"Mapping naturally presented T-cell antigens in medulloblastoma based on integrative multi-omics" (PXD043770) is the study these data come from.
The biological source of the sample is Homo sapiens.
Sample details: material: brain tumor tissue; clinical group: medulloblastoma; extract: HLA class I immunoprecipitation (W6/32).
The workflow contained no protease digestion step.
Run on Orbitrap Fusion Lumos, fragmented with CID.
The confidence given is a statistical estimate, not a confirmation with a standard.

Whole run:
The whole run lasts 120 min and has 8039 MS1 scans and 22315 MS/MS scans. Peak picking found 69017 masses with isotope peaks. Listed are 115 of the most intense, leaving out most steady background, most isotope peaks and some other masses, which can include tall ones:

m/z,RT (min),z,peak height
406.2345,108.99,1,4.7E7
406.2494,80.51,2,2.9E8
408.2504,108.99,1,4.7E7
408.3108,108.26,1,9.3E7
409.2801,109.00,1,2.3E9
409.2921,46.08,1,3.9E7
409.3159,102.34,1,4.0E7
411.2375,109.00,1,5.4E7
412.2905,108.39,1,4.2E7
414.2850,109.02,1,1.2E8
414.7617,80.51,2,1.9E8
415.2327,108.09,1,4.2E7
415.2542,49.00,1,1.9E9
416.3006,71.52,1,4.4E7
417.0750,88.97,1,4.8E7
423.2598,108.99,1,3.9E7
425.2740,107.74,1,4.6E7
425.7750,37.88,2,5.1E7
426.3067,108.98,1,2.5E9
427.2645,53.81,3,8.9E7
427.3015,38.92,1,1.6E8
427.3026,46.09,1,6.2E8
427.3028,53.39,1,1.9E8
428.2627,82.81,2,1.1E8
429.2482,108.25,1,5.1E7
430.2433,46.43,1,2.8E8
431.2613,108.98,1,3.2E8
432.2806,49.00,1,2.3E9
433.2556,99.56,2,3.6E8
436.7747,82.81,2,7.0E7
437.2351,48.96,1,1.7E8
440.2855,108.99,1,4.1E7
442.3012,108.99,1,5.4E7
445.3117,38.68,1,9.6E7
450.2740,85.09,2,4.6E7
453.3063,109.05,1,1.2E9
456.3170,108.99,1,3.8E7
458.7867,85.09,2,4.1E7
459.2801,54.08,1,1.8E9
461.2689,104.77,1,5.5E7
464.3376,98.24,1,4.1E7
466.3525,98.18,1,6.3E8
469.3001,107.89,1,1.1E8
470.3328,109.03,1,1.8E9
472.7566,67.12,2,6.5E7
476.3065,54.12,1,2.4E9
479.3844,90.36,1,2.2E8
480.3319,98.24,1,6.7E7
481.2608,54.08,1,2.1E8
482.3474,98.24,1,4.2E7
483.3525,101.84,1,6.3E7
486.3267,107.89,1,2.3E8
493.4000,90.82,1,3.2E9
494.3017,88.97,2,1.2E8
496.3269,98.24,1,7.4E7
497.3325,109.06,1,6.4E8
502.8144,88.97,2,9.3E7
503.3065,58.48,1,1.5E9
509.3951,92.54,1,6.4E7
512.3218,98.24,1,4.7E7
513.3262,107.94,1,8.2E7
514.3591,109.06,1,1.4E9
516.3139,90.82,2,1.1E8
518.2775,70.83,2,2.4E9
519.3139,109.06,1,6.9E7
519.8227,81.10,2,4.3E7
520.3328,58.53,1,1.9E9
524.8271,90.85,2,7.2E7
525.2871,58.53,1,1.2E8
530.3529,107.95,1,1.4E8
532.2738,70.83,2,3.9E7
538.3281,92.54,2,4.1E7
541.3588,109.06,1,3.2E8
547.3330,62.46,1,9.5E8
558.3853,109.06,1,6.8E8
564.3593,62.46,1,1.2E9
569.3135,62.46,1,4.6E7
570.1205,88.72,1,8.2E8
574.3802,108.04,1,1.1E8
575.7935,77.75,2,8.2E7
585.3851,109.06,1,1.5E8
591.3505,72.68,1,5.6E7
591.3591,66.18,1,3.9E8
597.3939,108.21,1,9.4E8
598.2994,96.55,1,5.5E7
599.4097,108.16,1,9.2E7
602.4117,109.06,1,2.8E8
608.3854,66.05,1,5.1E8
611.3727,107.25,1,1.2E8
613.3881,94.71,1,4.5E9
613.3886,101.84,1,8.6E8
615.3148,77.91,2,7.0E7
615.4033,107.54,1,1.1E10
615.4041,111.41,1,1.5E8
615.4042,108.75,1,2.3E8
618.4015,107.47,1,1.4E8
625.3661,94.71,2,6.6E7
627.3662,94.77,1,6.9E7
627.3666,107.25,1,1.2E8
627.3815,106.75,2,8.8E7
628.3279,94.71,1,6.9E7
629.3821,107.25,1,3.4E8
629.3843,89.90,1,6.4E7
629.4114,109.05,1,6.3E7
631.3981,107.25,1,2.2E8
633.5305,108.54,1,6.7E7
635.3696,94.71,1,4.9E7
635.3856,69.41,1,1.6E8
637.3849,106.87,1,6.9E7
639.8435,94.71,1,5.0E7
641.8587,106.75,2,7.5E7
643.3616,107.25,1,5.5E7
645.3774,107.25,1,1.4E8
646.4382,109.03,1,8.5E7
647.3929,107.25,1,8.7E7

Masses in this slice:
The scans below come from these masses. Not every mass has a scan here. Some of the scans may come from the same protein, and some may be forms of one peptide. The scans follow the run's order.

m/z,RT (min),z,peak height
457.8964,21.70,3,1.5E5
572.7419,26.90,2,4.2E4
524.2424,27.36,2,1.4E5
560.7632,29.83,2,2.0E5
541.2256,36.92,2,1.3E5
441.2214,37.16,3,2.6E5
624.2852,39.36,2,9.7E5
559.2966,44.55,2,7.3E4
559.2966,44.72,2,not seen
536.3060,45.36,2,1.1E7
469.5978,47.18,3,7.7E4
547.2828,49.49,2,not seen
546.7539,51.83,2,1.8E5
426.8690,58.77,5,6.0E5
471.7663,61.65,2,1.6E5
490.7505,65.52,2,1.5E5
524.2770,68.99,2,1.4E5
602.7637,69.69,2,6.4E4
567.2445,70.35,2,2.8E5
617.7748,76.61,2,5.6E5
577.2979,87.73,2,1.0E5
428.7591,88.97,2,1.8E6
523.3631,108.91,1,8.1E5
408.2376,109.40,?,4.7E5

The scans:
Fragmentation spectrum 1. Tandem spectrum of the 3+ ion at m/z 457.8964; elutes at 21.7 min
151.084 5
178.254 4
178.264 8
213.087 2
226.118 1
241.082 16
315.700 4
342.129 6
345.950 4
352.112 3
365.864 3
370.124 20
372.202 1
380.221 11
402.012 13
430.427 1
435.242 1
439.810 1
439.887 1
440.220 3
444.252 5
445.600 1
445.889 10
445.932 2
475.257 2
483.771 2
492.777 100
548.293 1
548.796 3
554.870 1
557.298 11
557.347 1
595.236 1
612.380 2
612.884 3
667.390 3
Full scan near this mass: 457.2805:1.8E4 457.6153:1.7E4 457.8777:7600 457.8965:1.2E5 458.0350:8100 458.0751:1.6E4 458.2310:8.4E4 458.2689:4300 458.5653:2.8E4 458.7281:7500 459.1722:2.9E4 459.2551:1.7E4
Assignments:
ion	m/z
y5^2	315.700
y6^2	380.221
y7^2	444.252
y8^2	492.777
y9^2	557.298
y7-18^2	435.242
y8-18^2	483.771
y9-18^2	548.293
b2-18	241.082
b3-18	370.124
b5-18	595.236
int(PQ)	226.118
Top hit: EEEPQENQKKL - 98%

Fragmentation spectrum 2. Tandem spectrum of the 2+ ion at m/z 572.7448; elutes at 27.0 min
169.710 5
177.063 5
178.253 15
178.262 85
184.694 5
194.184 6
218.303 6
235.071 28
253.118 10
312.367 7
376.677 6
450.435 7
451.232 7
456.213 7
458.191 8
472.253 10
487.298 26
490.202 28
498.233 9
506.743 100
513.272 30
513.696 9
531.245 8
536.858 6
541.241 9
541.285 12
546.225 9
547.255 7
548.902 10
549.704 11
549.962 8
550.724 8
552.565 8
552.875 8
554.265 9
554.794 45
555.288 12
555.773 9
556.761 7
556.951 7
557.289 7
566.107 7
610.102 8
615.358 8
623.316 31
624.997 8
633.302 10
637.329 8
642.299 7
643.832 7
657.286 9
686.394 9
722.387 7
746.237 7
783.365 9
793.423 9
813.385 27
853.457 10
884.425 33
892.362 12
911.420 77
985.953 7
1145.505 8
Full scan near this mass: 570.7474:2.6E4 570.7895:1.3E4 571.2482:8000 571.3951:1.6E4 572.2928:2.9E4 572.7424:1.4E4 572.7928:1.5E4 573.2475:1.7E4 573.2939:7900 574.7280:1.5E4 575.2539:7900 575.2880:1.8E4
Assignments: nothing assigned
Top hit: no confident match
Several fragments fit a peptide of similar m/z: AEQEAQRAQL/2 at m/z 572.29, with b4 458.191, y4 487.298, y5 615.358, b6 657.286, y6 686.394, b7 813.385, b8 884.425

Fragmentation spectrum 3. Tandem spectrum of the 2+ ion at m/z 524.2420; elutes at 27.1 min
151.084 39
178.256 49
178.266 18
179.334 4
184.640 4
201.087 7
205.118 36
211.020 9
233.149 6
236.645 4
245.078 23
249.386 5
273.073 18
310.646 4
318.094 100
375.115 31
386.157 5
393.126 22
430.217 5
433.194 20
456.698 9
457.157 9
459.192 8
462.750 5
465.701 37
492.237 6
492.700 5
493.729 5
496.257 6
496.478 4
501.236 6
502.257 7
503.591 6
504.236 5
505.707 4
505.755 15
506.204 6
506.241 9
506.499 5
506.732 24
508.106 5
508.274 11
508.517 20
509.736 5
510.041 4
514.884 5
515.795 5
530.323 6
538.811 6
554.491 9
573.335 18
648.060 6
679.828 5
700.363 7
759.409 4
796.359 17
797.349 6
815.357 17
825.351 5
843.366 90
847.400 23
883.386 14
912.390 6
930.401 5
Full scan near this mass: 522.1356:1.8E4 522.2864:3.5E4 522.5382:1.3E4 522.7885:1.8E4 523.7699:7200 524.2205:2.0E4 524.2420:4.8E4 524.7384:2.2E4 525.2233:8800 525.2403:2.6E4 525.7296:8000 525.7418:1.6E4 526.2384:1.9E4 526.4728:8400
Assignments:
ion	m/z
y2	205.118
y7	700.363
y8	847.400
b2	201.087
b8	843.366
b9	930.401
b9^2	465.701
b8-18	825.351
b9-18	912.390
b9-18^2	456.698
Top hit: AEM(+15.99)GTHTVSV - 90%

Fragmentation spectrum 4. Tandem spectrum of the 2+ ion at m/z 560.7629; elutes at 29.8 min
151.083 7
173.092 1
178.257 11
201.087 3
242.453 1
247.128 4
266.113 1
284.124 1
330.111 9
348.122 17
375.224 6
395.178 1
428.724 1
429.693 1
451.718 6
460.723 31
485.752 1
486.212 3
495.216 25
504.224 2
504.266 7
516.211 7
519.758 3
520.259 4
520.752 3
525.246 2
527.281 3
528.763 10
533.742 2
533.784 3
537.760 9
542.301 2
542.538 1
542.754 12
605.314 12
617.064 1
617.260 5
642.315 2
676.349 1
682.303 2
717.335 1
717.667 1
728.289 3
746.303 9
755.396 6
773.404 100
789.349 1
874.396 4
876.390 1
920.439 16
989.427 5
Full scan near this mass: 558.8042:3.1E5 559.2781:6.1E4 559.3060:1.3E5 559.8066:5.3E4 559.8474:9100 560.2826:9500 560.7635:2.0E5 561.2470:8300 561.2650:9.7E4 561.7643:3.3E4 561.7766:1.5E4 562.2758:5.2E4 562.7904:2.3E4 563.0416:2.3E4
Assignments:
ion	m/z
y2	247.128
y3	375.224
y4	504.266
y5	605.314
y6	676.349
y7	773.404
y8	920.439
y8^2	460.723
y9^2	525.246
b2	201.087
b3	348.122
b5	516.211
b6	617.260
b7	746.303
b8	874.396
b9	989.427
b9^2	495.216
y7-18	755.396
y8-64^2	428.724
y8-18^2	451.718
b3-64	284.124
b3-18	330.111
b7-64	682.303
b7-18	728.289
b9-18^2	486.212
a2	173.092
precursor-64^2	528.763
int(PATEK)	527.281
Top hit: AEM(+15.99)PATEKDL - 99%

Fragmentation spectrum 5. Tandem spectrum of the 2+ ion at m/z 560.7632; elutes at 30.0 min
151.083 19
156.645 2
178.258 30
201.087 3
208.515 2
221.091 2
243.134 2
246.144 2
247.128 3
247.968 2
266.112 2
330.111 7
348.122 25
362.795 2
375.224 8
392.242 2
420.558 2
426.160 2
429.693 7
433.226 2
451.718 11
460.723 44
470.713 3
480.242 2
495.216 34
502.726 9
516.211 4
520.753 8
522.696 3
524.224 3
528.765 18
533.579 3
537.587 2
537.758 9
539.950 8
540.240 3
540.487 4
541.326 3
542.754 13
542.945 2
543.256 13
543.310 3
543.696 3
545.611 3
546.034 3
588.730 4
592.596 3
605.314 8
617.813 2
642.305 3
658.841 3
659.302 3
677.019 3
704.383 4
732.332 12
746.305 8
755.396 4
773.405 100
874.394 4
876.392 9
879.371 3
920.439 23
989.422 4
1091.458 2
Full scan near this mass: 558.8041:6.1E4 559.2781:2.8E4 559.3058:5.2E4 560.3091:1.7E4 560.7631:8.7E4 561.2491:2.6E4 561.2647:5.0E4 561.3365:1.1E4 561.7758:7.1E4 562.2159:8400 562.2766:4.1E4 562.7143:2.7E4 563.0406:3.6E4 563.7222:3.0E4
Same precursor as scan 4 and at about the same time. The peaks in common include that scan's b9, b9^2, y2, y3, y5, y7, y8 and y8^2.
Assignments:
ion	m/z
y2	247.128
y3	375.224
y5	605.314
y7	773.405
y8	920.439
y8^2	460.723
b2	201.087
b3	348.122
b5	516.211
b7	746.305
b8	874.394
b9	989.422
b9^2	495.216
y7-18	755.396
y8-18^2	451.718
b3-18	330.111
precursor-64^2	528.765
int(PATEKD)	642.305
Top hit: AEM(+15.99)PATEKDL - 99%

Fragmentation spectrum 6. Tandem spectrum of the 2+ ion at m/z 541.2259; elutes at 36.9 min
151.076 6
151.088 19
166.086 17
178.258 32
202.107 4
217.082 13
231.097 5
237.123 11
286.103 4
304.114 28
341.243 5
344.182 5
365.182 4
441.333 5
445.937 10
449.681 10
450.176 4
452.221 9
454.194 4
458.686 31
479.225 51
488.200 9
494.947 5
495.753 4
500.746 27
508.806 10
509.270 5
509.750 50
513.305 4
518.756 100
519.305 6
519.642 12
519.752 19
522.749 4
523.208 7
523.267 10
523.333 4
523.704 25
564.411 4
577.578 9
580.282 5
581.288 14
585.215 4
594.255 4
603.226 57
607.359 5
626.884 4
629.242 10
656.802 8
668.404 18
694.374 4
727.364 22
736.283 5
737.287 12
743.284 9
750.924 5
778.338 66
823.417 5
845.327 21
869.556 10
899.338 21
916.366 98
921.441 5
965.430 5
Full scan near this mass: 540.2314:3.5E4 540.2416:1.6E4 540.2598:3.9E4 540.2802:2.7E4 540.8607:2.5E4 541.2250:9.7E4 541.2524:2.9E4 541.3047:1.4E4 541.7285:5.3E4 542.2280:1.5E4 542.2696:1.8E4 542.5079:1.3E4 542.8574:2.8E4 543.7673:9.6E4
Assignments:
ion	m/z
y1	166.086
y2	237.123
y3	365.182
y4	479.225
y5	594.255
y7	778.338
b2	217.082
b3	304.114
b5	488.200
b6	603.226
b8	845.327
b9	916.366
b3-18	286.103
b6-18	585.215
b9-17	899.338
Top hit: SESPSDNQAF - 99%

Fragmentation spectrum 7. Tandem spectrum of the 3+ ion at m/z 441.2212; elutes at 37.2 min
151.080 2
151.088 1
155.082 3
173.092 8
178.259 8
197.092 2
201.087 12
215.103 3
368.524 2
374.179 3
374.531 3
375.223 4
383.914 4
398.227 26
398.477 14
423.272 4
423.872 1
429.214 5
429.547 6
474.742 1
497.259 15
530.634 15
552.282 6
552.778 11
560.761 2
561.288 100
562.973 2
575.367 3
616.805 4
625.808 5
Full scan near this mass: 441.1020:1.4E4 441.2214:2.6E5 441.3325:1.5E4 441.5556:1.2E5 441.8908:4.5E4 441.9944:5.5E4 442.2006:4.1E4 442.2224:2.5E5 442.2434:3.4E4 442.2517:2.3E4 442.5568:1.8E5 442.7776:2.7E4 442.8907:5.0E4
Assignments:
ion	m/z
y6^2	375.223
y8^2	497.259
y9^2	561.288
y10^2	625.808
b2	201.087
y9-18^2	552.282
y9-17^2	552.778
y10-18^2	616.805
a2	173.092
Top hit: AEQEDRALRSF - 90%

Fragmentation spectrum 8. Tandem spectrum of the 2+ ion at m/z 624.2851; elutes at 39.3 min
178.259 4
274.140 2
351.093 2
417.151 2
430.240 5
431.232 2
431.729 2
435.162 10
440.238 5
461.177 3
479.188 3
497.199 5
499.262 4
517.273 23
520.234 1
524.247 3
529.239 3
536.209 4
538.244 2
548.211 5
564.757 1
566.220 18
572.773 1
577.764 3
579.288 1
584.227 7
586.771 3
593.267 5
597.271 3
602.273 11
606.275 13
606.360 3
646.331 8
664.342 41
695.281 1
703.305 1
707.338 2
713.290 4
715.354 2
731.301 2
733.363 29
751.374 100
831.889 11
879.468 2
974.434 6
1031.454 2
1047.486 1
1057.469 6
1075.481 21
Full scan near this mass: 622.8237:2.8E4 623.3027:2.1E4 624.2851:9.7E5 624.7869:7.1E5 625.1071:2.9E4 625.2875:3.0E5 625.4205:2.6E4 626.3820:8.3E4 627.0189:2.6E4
Assignments: nothing assigned
Top hit: unassigned

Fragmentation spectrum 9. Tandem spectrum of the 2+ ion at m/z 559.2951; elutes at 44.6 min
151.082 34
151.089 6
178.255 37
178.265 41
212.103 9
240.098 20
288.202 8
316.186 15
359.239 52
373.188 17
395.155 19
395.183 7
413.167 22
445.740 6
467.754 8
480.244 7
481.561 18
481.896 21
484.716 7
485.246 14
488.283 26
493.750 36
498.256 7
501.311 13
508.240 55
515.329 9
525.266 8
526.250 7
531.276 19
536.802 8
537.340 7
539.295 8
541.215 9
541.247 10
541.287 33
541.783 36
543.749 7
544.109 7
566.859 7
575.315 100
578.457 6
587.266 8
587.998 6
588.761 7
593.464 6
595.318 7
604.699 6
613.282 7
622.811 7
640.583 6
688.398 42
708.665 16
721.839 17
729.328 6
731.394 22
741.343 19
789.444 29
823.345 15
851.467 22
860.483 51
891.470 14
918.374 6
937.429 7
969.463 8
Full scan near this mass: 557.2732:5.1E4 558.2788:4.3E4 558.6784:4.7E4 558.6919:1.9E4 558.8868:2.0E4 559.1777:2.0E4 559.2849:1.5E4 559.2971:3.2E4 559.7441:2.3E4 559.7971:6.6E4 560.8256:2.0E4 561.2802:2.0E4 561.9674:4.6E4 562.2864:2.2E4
Assignments:
ion	m/z
y2	288.202
y3	359.239
y4	488.283
y5	575.315
y6	688.398
y7	789.444
y8	860.483
b9^2	493.750
b2-18	240.098
b4-17	413.167
b5-18	525.266
b5-17	526.250
b6-17	613.282
b7-18	741.343
b9-17	969.463
Top hit: QEATLSEARL - 99%

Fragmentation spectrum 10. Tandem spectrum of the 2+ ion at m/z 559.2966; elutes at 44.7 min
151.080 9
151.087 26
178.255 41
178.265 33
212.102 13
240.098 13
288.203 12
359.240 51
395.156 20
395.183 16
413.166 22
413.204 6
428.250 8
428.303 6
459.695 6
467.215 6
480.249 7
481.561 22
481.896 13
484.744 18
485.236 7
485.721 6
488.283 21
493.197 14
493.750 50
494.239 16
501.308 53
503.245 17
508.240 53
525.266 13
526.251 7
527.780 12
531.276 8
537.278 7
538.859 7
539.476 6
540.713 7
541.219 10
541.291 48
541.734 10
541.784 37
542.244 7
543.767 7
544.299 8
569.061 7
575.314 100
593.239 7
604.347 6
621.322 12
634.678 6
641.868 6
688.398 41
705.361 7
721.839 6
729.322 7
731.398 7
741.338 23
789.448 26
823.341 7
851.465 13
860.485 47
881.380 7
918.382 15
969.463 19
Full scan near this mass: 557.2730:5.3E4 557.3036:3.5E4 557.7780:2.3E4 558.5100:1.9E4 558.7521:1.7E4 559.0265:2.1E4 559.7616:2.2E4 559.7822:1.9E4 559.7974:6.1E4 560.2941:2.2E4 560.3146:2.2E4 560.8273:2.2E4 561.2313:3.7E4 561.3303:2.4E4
Same precursor as scan 9 and at about the same time. Recurring here: scan 9's b9^2, y2, y3, y4, y5, y6, y7 and y8.
Assignments:
ion	m/z
y2	288.203
y3	359.240
y4	488.283
y5	575.314
y6	688.398
y7	789.448
y8	860.485
b9^2	493.750
b2-18	240.098
b4-17	413.166
b5-18	525.266
b5-17	526.251
b7-18	741.338
b9-17	969.463
b9-18^2	484.744
b9-17^2	485.236
Top hit: QEATLSEARL - 99%

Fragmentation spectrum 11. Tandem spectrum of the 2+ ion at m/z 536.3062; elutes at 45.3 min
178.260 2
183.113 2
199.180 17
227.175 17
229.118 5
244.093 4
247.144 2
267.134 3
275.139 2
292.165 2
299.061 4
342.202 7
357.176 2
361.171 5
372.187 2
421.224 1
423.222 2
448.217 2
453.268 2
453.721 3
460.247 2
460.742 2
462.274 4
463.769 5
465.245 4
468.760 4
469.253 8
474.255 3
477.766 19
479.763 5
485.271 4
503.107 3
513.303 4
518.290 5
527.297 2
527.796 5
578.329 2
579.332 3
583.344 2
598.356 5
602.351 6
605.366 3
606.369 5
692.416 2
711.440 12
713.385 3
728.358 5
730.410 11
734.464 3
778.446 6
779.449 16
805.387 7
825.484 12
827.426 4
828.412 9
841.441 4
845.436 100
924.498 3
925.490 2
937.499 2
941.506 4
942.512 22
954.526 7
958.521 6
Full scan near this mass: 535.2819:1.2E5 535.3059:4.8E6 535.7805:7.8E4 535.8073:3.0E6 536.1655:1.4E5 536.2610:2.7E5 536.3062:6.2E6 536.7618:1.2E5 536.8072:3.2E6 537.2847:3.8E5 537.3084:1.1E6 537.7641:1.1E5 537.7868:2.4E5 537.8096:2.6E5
Assignments:
ion	m/z
y3	361.171
y4	474.255
y5	602.351
y6	730.410
y7	845.436
y7^2	423.222
y8	958.521
y8^2	479.763
b2	227.175
b3	342.202
b5	598.356
b6	711.440
b7	825.484
b8	954.526
b8^2	477.766
y2-18	229.118
y6-17	713.385
y7-18	827.426
y7-17	828.412
b8-17	937.499
b8-18^2	468.760
b8-17^2	469.253
a2	199.180
precursor-18^2	527.297
precursor-17^2	527.796
int(DQ)	244.093
int(LDQ)	357.176
int(DQK)	372.187
int(LDQK)	485.271
Top hit: ILDQKINEV - 99%
Likely co-fragmented peptide: KYSLIKGNF/2 at m/z 535.31, with b2 292.165, y4 465.245, y5 578.329, b5 605.366, y7 778.446, y8 941.506

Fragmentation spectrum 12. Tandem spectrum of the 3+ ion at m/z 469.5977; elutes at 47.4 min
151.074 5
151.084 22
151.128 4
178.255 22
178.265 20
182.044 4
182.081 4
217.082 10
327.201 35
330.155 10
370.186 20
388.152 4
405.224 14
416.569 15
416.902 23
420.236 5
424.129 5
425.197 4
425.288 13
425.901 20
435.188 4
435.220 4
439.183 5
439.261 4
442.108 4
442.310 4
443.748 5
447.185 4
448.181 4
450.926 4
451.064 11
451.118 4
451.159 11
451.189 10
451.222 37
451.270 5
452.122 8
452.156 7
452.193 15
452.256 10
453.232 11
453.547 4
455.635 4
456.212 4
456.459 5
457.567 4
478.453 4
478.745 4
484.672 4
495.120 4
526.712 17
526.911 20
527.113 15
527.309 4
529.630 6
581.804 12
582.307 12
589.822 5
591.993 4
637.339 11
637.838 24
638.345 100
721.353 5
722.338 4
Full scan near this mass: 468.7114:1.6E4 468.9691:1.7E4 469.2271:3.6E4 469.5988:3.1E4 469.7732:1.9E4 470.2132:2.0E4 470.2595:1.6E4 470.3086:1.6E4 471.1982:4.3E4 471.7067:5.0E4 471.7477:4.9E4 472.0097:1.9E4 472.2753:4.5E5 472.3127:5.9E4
Assignments: nothing assigned
Top hit: not identified

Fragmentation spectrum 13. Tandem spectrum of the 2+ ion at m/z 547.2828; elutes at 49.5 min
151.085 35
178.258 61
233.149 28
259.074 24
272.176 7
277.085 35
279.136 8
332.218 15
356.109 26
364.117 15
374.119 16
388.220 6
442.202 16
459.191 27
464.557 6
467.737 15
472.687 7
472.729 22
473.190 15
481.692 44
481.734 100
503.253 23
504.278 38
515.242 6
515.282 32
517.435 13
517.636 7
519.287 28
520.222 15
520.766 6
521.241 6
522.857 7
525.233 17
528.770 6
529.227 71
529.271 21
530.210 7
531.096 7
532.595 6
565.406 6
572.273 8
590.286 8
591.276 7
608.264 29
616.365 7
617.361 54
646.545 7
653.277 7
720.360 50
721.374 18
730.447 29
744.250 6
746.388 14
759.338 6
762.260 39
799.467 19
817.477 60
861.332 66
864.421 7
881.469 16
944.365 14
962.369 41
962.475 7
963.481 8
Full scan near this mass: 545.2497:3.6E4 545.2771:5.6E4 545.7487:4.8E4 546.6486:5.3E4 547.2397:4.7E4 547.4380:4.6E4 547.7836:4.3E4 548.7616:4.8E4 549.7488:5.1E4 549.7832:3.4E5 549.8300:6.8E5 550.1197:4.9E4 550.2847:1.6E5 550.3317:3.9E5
Assignments:
ion	m/z
y4	504.278
y5	617.361
y6	730.447
y7	817.477
b2	277.085
b3	364.117
b5	590.286
b6	746.388
b8^2	481.734
y7-18	799.467
b2-18	259.074
b4-18	459.191
b5-18	572.273
b8-18^2	472.729
precursor-64^2	515.282
Top hit: M(+15.99)ESIIRSEL - 99%

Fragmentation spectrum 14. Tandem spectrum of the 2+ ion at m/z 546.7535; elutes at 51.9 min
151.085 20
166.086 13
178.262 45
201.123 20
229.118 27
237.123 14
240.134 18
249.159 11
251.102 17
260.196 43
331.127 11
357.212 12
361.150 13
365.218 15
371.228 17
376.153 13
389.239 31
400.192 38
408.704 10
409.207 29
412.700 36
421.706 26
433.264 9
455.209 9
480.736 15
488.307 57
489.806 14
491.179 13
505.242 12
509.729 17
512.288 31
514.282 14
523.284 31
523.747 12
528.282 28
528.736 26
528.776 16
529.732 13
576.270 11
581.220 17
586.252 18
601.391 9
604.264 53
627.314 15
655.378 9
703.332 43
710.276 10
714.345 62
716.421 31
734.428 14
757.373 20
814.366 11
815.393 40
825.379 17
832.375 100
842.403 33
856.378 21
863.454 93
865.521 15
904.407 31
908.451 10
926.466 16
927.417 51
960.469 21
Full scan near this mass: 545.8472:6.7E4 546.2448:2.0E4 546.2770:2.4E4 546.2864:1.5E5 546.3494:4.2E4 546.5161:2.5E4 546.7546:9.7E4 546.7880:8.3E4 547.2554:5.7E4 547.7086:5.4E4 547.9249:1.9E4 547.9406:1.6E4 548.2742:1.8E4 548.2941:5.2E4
Assignments:
ion	m/z
y1	166.086
y2	237.123
y3	365.218
y4	512.288
y5	627.314
y6	714.345
y7	842.403
y7^2	421.706
b2	251.102
b5	581.220
b7	856.378
b8	927.417
y7-17	825.379
y7-18^2	412.700
b3-18	361.150
b6-18	710.276
b8-18^2	455.209
int(QSD)	331.127
Top hit: YSQSDFKAF - 99%
Likely co-fragmented peptide: VEM(+15.99)DIVEKL/2 at m/z 546.29, with b2 229.118, y2 260.196, b3 376.153, y3 389.239, y4 488.307, b4 491.179, y5 601.391, b5 604.264, b6 703.332, y6 716.421, b7 832.375, y7 863.454, b8 960.469

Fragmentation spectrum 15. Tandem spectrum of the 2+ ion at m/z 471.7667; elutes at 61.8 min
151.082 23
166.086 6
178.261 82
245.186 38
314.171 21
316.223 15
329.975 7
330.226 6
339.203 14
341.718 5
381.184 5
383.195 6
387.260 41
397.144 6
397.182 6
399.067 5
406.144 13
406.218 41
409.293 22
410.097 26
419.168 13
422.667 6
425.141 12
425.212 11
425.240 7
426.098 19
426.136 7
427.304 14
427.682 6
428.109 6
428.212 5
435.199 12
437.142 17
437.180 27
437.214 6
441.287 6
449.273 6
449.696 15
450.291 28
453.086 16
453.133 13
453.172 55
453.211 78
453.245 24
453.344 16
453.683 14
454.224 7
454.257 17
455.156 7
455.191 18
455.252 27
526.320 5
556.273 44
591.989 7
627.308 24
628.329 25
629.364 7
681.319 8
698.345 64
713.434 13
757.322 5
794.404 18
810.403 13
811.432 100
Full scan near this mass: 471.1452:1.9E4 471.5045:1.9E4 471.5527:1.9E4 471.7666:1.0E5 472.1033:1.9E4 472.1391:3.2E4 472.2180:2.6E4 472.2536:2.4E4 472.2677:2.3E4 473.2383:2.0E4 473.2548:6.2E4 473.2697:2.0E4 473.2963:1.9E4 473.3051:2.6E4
Assignments:
ion	m/z
y2	245.186
y3	316.223
y4	387.260
y6	629.364
b3	314.171
b4	428.212
b5	556.273
b6	627.308
b7	698.345
b8	811.432
b7-17	681.319
b8-17	794.404
Top hit: AEINQAALL - 99%

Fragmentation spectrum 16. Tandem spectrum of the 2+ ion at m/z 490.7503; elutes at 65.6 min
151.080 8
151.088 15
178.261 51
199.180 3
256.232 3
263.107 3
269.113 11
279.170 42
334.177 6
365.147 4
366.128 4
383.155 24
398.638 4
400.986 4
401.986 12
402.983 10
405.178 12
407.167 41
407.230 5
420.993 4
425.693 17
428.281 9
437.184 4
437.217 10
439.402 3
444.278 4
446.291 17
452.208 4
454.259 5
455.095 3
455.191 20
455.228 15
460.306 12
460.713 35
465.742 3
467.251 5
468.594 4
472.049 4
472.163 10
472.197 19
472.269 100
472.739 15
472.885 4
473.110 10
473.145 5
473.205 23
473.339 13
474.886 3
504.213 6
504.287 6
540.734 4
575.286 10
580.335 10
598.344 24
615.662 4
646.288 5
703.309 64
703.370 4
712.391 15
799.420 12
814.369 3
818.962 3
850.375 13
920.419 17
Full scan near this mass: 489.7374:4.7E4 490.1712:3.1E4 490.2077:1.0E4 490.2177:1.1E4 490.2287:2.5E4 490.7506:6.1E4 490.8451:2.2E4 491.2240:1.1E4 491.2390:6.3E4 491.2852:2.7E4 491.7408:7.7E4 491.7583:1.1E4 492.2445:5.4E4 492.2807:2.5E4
Assignments:
ion	m/z
y2	269.113
y3	383.155
b5	598.344
b6	712.391
b7	799.420
y3-18	365.147
y3-17	366.128
b4-18	467.251
b5-18	580.335
Top hit: EEILLNSY - 85%

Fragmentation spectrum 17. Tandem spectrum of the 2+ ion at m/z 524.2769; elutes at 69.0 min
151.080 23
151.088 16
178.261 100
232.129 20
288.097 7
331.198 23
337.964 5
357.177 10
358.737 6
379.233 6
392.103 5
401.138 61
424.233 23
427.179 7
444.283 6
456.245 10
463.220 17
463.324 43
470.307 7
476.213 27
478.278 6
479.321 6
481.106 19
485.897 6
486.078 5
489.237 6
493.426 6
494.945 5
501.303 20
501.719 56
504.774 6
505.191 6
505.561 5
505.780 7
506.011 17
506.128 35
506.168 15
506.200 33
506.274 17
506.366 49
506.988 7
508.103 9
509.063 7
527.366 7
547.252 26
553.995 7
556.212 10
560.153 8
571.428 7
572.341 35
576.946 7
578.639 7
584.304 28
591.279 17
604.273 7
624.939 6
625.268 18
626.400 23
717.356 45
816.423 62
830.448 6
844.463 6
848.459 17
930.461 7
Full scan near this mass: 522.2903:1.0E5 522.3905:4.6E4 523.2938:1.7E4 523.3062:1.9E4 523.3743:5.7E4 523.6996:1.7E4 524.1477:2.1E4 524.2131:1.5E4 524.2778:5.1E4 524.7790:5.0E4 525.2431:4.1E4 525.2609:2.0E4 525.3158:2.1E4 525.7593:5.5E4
Assignments:
ion	m/z
y2	232.129
y3	331.198
y4	444.283
y5	501.303
y6	572.341
y8	848.459
b4	476.213
b5	547.252
b6	604.273
b7	717.356
b8	816.423
b9	930.461
y8-18	830.448
Top hit: AQFEAGLVNV - 99%

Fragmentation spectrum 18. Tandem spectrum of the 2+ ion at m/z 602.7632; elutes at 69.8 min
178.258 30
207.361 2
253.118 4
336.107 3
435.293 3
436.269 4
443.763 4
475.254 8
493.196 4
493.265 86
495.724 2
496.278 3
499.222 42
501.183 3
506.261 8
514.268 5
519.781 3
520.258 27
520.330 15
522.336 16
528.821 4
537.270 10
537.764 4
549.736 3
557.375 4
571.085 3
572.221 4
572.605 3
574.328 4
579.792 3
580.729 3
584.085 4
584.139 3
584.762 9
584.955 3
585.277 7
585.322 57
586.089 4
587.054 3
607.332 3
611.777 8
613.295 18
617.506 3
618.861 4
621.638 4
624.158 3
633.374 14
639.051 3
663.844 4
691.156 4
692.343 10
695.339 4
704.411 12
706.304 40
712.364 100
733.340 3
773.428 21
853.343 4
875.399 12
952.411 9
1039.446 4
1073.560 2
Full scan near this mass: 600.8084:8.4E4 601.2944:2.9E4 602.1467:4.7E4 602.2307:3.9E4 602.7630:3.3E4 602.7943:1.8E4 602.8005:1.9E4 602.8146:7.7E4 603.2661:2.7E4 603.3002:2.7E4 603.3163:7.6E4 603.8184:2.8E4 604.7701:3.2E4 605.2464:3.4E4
Assignments:
ion	m/z
y2	253.118
y4	499.222
y8	875.399
b4	493.196
b7	706.304
b8	853.343
b9	952.411
b10	1039.446
Top hit: AEEYGGVM(+15.99)VSF - 99%

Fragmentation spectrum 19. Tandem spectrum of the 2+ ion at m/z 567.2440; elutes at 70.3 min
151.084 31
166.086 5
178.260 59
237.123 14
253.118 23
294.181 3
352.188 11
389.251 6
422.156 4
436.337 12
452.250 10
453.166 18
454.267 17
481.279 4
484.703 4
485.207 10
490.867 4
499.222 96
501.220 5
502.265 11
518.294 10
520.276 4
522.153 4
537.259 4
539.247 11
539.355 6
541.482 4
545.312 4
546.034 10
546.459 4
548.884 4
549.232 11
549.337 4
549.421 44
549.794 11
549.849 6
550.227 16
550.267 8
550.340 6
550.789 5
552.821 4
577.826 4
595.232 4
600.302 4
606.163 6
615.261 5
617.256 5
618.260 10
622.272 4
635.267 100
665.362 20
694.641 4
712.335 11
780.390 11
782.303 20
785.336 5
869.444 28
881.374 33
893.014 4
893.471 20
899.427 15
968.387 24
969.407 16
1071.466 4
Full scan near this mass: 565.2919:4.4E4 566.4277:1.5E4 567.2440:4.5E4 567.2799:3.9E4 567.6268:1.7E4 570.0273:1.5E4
Against scan 18, this peptide measures about 71.04 Da lighter. Recurring here: scan 18's y2 and y4. Shifted by that mass: scan 18's b4 to 422.156 (b3 here), b7 to 635.267 (b6 here), b8 to 782.303 (b7 here), b9 to 881.374 (b8 here).
Assignments:
ion	m/z
y1	166.086
y2	253.118
y3	352.188
y4	499.222
y7	712.335
b3	422.156
b6	635.267
b7	782.303
b8	881.374
b6-18	617.256
Top hit: EEYGGVM(+15.99)VSF - 99%

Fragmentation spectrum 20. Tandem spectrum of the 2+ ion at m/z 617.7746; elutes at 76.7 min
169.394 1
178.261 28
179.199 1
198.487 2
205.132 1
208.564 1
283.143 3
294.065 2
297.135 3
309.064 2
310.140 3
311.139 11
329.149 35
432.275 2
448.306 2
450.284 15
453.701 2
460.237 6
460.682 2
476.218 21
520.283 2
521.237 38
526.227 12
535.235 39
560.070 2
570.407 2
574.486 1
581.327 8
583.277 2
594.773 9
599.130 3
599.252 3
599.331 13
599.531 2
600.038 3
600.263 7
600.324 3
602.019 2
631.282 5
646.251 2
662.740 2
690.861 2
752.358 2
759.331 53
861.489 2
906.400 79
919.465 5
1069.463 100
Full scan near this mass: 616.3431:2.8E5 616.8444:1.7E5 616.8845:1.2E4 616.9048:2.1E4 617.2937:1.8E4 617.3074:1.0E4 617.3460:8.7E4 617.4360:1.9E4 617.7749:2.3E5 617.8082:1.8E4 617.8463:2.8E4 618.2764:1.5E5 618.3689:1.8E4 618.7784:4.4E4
Assignments:
ion	m/z
y2	329.149
y3	476.218
y5	752.358
b5	646.251
b6	759.331
b7	906.400
b7^2	453.701
b8	1069.463
b8^2	535.235
y2-18	311.139
b8-18^2	526.227
Top hit: SEEHYIFYF - 99%

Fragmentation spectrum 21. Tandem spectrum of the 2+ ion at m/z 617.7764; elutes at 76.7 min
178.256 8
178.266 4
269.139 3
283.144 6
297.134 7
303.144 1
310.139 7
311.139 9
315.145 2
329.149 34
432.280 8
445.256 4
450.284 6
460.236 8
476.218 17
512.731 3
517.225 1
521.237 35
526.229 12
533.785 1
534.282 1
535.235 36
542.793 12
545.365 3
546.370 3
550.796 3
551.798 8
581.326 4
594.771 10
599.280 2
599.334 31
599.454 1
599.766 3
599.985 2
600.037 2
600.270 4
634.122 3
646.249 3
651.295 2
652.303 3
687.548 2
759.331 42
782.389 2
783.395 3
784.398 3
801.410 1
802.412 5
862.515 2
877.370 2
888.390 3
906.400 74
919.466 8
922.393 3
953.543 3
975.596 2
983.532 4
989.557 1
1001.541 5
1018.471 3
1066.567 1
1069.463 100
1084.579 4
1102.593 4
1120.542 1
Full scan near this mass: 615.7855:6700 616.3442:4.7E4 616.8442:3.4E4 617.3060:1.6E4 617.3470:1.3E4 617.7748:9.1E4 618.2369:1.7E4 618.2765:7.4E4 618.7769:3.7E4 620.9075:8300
The same precursor as scan 20 and at about the same time. The peaks in common include that scan's b5, b6, b7, b8, b8^2, y2 and y3.
Assignments:
ion	m/z
y2	329.149
y3	476.218
y7	1018.471
b5	646.249
b6	759.331
b7	906.400
b8	1069.463
b8^2	535.235
y2-18	311.139
b7-18	888.390
b8-18^2	526.229
Top hit: SEEHYIFYF - 98%

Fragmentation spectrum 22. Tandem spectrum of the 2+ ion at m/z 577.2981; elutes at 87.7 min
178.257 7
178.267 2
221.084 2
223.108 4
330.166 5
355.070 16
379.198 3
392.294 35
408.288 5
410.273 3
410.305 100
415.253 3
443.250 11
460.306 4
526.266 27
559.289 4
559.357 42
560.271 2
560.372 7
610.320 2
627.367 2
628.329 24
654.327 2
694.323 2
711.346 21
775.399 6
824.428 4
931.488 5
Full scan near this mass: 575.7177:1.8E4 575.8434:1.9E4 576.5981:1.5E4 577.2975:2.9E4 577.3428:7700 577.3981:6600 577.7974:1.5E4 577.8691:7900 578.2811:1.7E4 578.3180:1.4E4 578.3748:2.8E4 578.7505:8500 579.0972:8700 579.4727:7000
Assignments:
ion	m/z
y2	223.108
y4	379.198
y5	526.266
y6	654.327
y7	711.346
y8	824.428
b3	330.166
b4	443.250
b6	628.329
b7	775.399
b9	931.488
y7-17	694.323
b6-18	610.320
a4	415.253
Top hit: SELIGQFGVGF - 99%

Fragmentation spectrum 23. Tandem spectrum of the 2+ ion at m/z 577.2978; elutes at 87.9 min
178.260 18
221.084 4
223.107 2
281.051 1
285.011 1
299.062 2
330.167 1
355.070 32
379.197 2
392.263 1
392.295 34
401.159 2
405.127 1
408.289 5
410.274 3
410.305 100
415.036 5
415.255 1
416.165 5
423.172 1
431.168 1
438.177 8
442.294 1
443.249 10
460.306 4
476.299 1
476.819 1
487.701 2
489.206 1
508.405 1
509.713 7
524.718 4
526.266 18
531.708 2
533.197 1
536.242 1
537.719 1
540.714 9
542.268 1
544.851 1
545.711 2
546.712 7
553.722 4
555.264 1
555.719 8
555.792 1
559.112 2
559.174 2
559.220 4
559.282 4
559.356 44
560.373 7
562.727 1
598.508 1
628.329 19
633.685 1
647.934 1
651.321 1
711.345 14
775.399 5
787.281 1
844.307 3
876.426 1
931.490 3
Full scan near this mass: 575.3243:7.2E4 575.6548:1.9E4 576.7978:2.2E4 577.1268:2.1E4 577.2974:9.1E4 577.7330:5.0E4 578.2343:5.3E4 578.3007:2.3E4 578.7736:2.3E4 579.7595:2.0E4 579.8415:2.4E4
The same precursor as scan 22 and at about the same time. Recurring here: that scan's b4, b6, b7, b9, y2, y4, y5 and y7.
Assignments:
ion	m/z
y2	223.107
y4	379.197
y5	526.266
y7	711.345
b3	330.167
b4	443.249
b6	628.329
b7	775.399
b9	931.490
a4	415.255
Top hit: SELIGQFGVGF - 99%

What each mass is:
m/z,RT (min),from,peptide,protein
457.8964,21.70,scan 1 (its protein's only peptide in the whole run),EEEPQENQKKL,URI1 (rests on one peptide)
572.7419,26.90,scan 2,unknown,-
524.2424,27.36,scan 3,AEM(+15.99)GTHTVSV,FLNA
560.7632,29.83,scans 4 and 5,AEM(+15.99)PATEKDL,FLNA
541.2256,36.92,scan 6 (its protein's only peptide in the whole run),SESPSDNQAF,C1orf216 (rests on one peptide)
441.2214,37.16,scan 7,AEQEDRALRSF,HDLBP
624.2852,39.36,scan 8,unknown,-
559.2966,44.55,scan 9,QEATLSEARL,CMIP
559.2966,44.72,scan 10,QEATLSEARL,CMIP
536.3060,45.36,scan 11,ILDQKINEV,ODC1
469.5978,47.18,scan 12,unknown,-
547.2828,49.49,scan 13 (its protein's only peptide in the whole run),M(+15.99)ESIIRSEL,FOXO3 (rests on one peptide)
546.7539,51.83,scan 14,YSQSDFKAF,EXOSC10
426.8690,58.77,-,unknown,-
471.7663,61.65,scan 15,AEINQAALL,TRPC4AP
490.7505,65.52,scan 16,EEILLNSY,POLA2
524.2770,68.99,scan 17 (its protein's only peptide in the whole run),AQFEAGLVNV,AOC3 (rests on one peptide)
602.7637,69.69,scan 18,AEEYGGVM(+15.99)VSF,HDLBP
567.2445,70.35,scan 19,EEYGGVM(+15.99)VSF,HDLBP
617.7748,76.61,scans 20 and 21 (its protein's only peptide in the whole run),SEEHYIFYF,RASA1 (rests on one peptide)
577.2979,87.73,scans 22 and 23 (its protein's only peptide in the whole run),SELIGQFGVGF,HSP90B1 (rests on one peptide)
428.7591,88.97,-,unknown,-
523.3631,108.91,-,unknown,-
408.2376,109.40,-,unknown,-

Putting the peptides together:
- Scans 3, 4 and 5: 2 peptides of Filamin-A (FLNA, P21333). These scans cover residues 26-35 and 2205-2214 of its 2647 residues.
- Scans 7, 18 and 19: 3 peptides of Vigilin (HDLBP, Q00341). These scans cover residues 827-837 and 1043-1053 of its 1268 residues.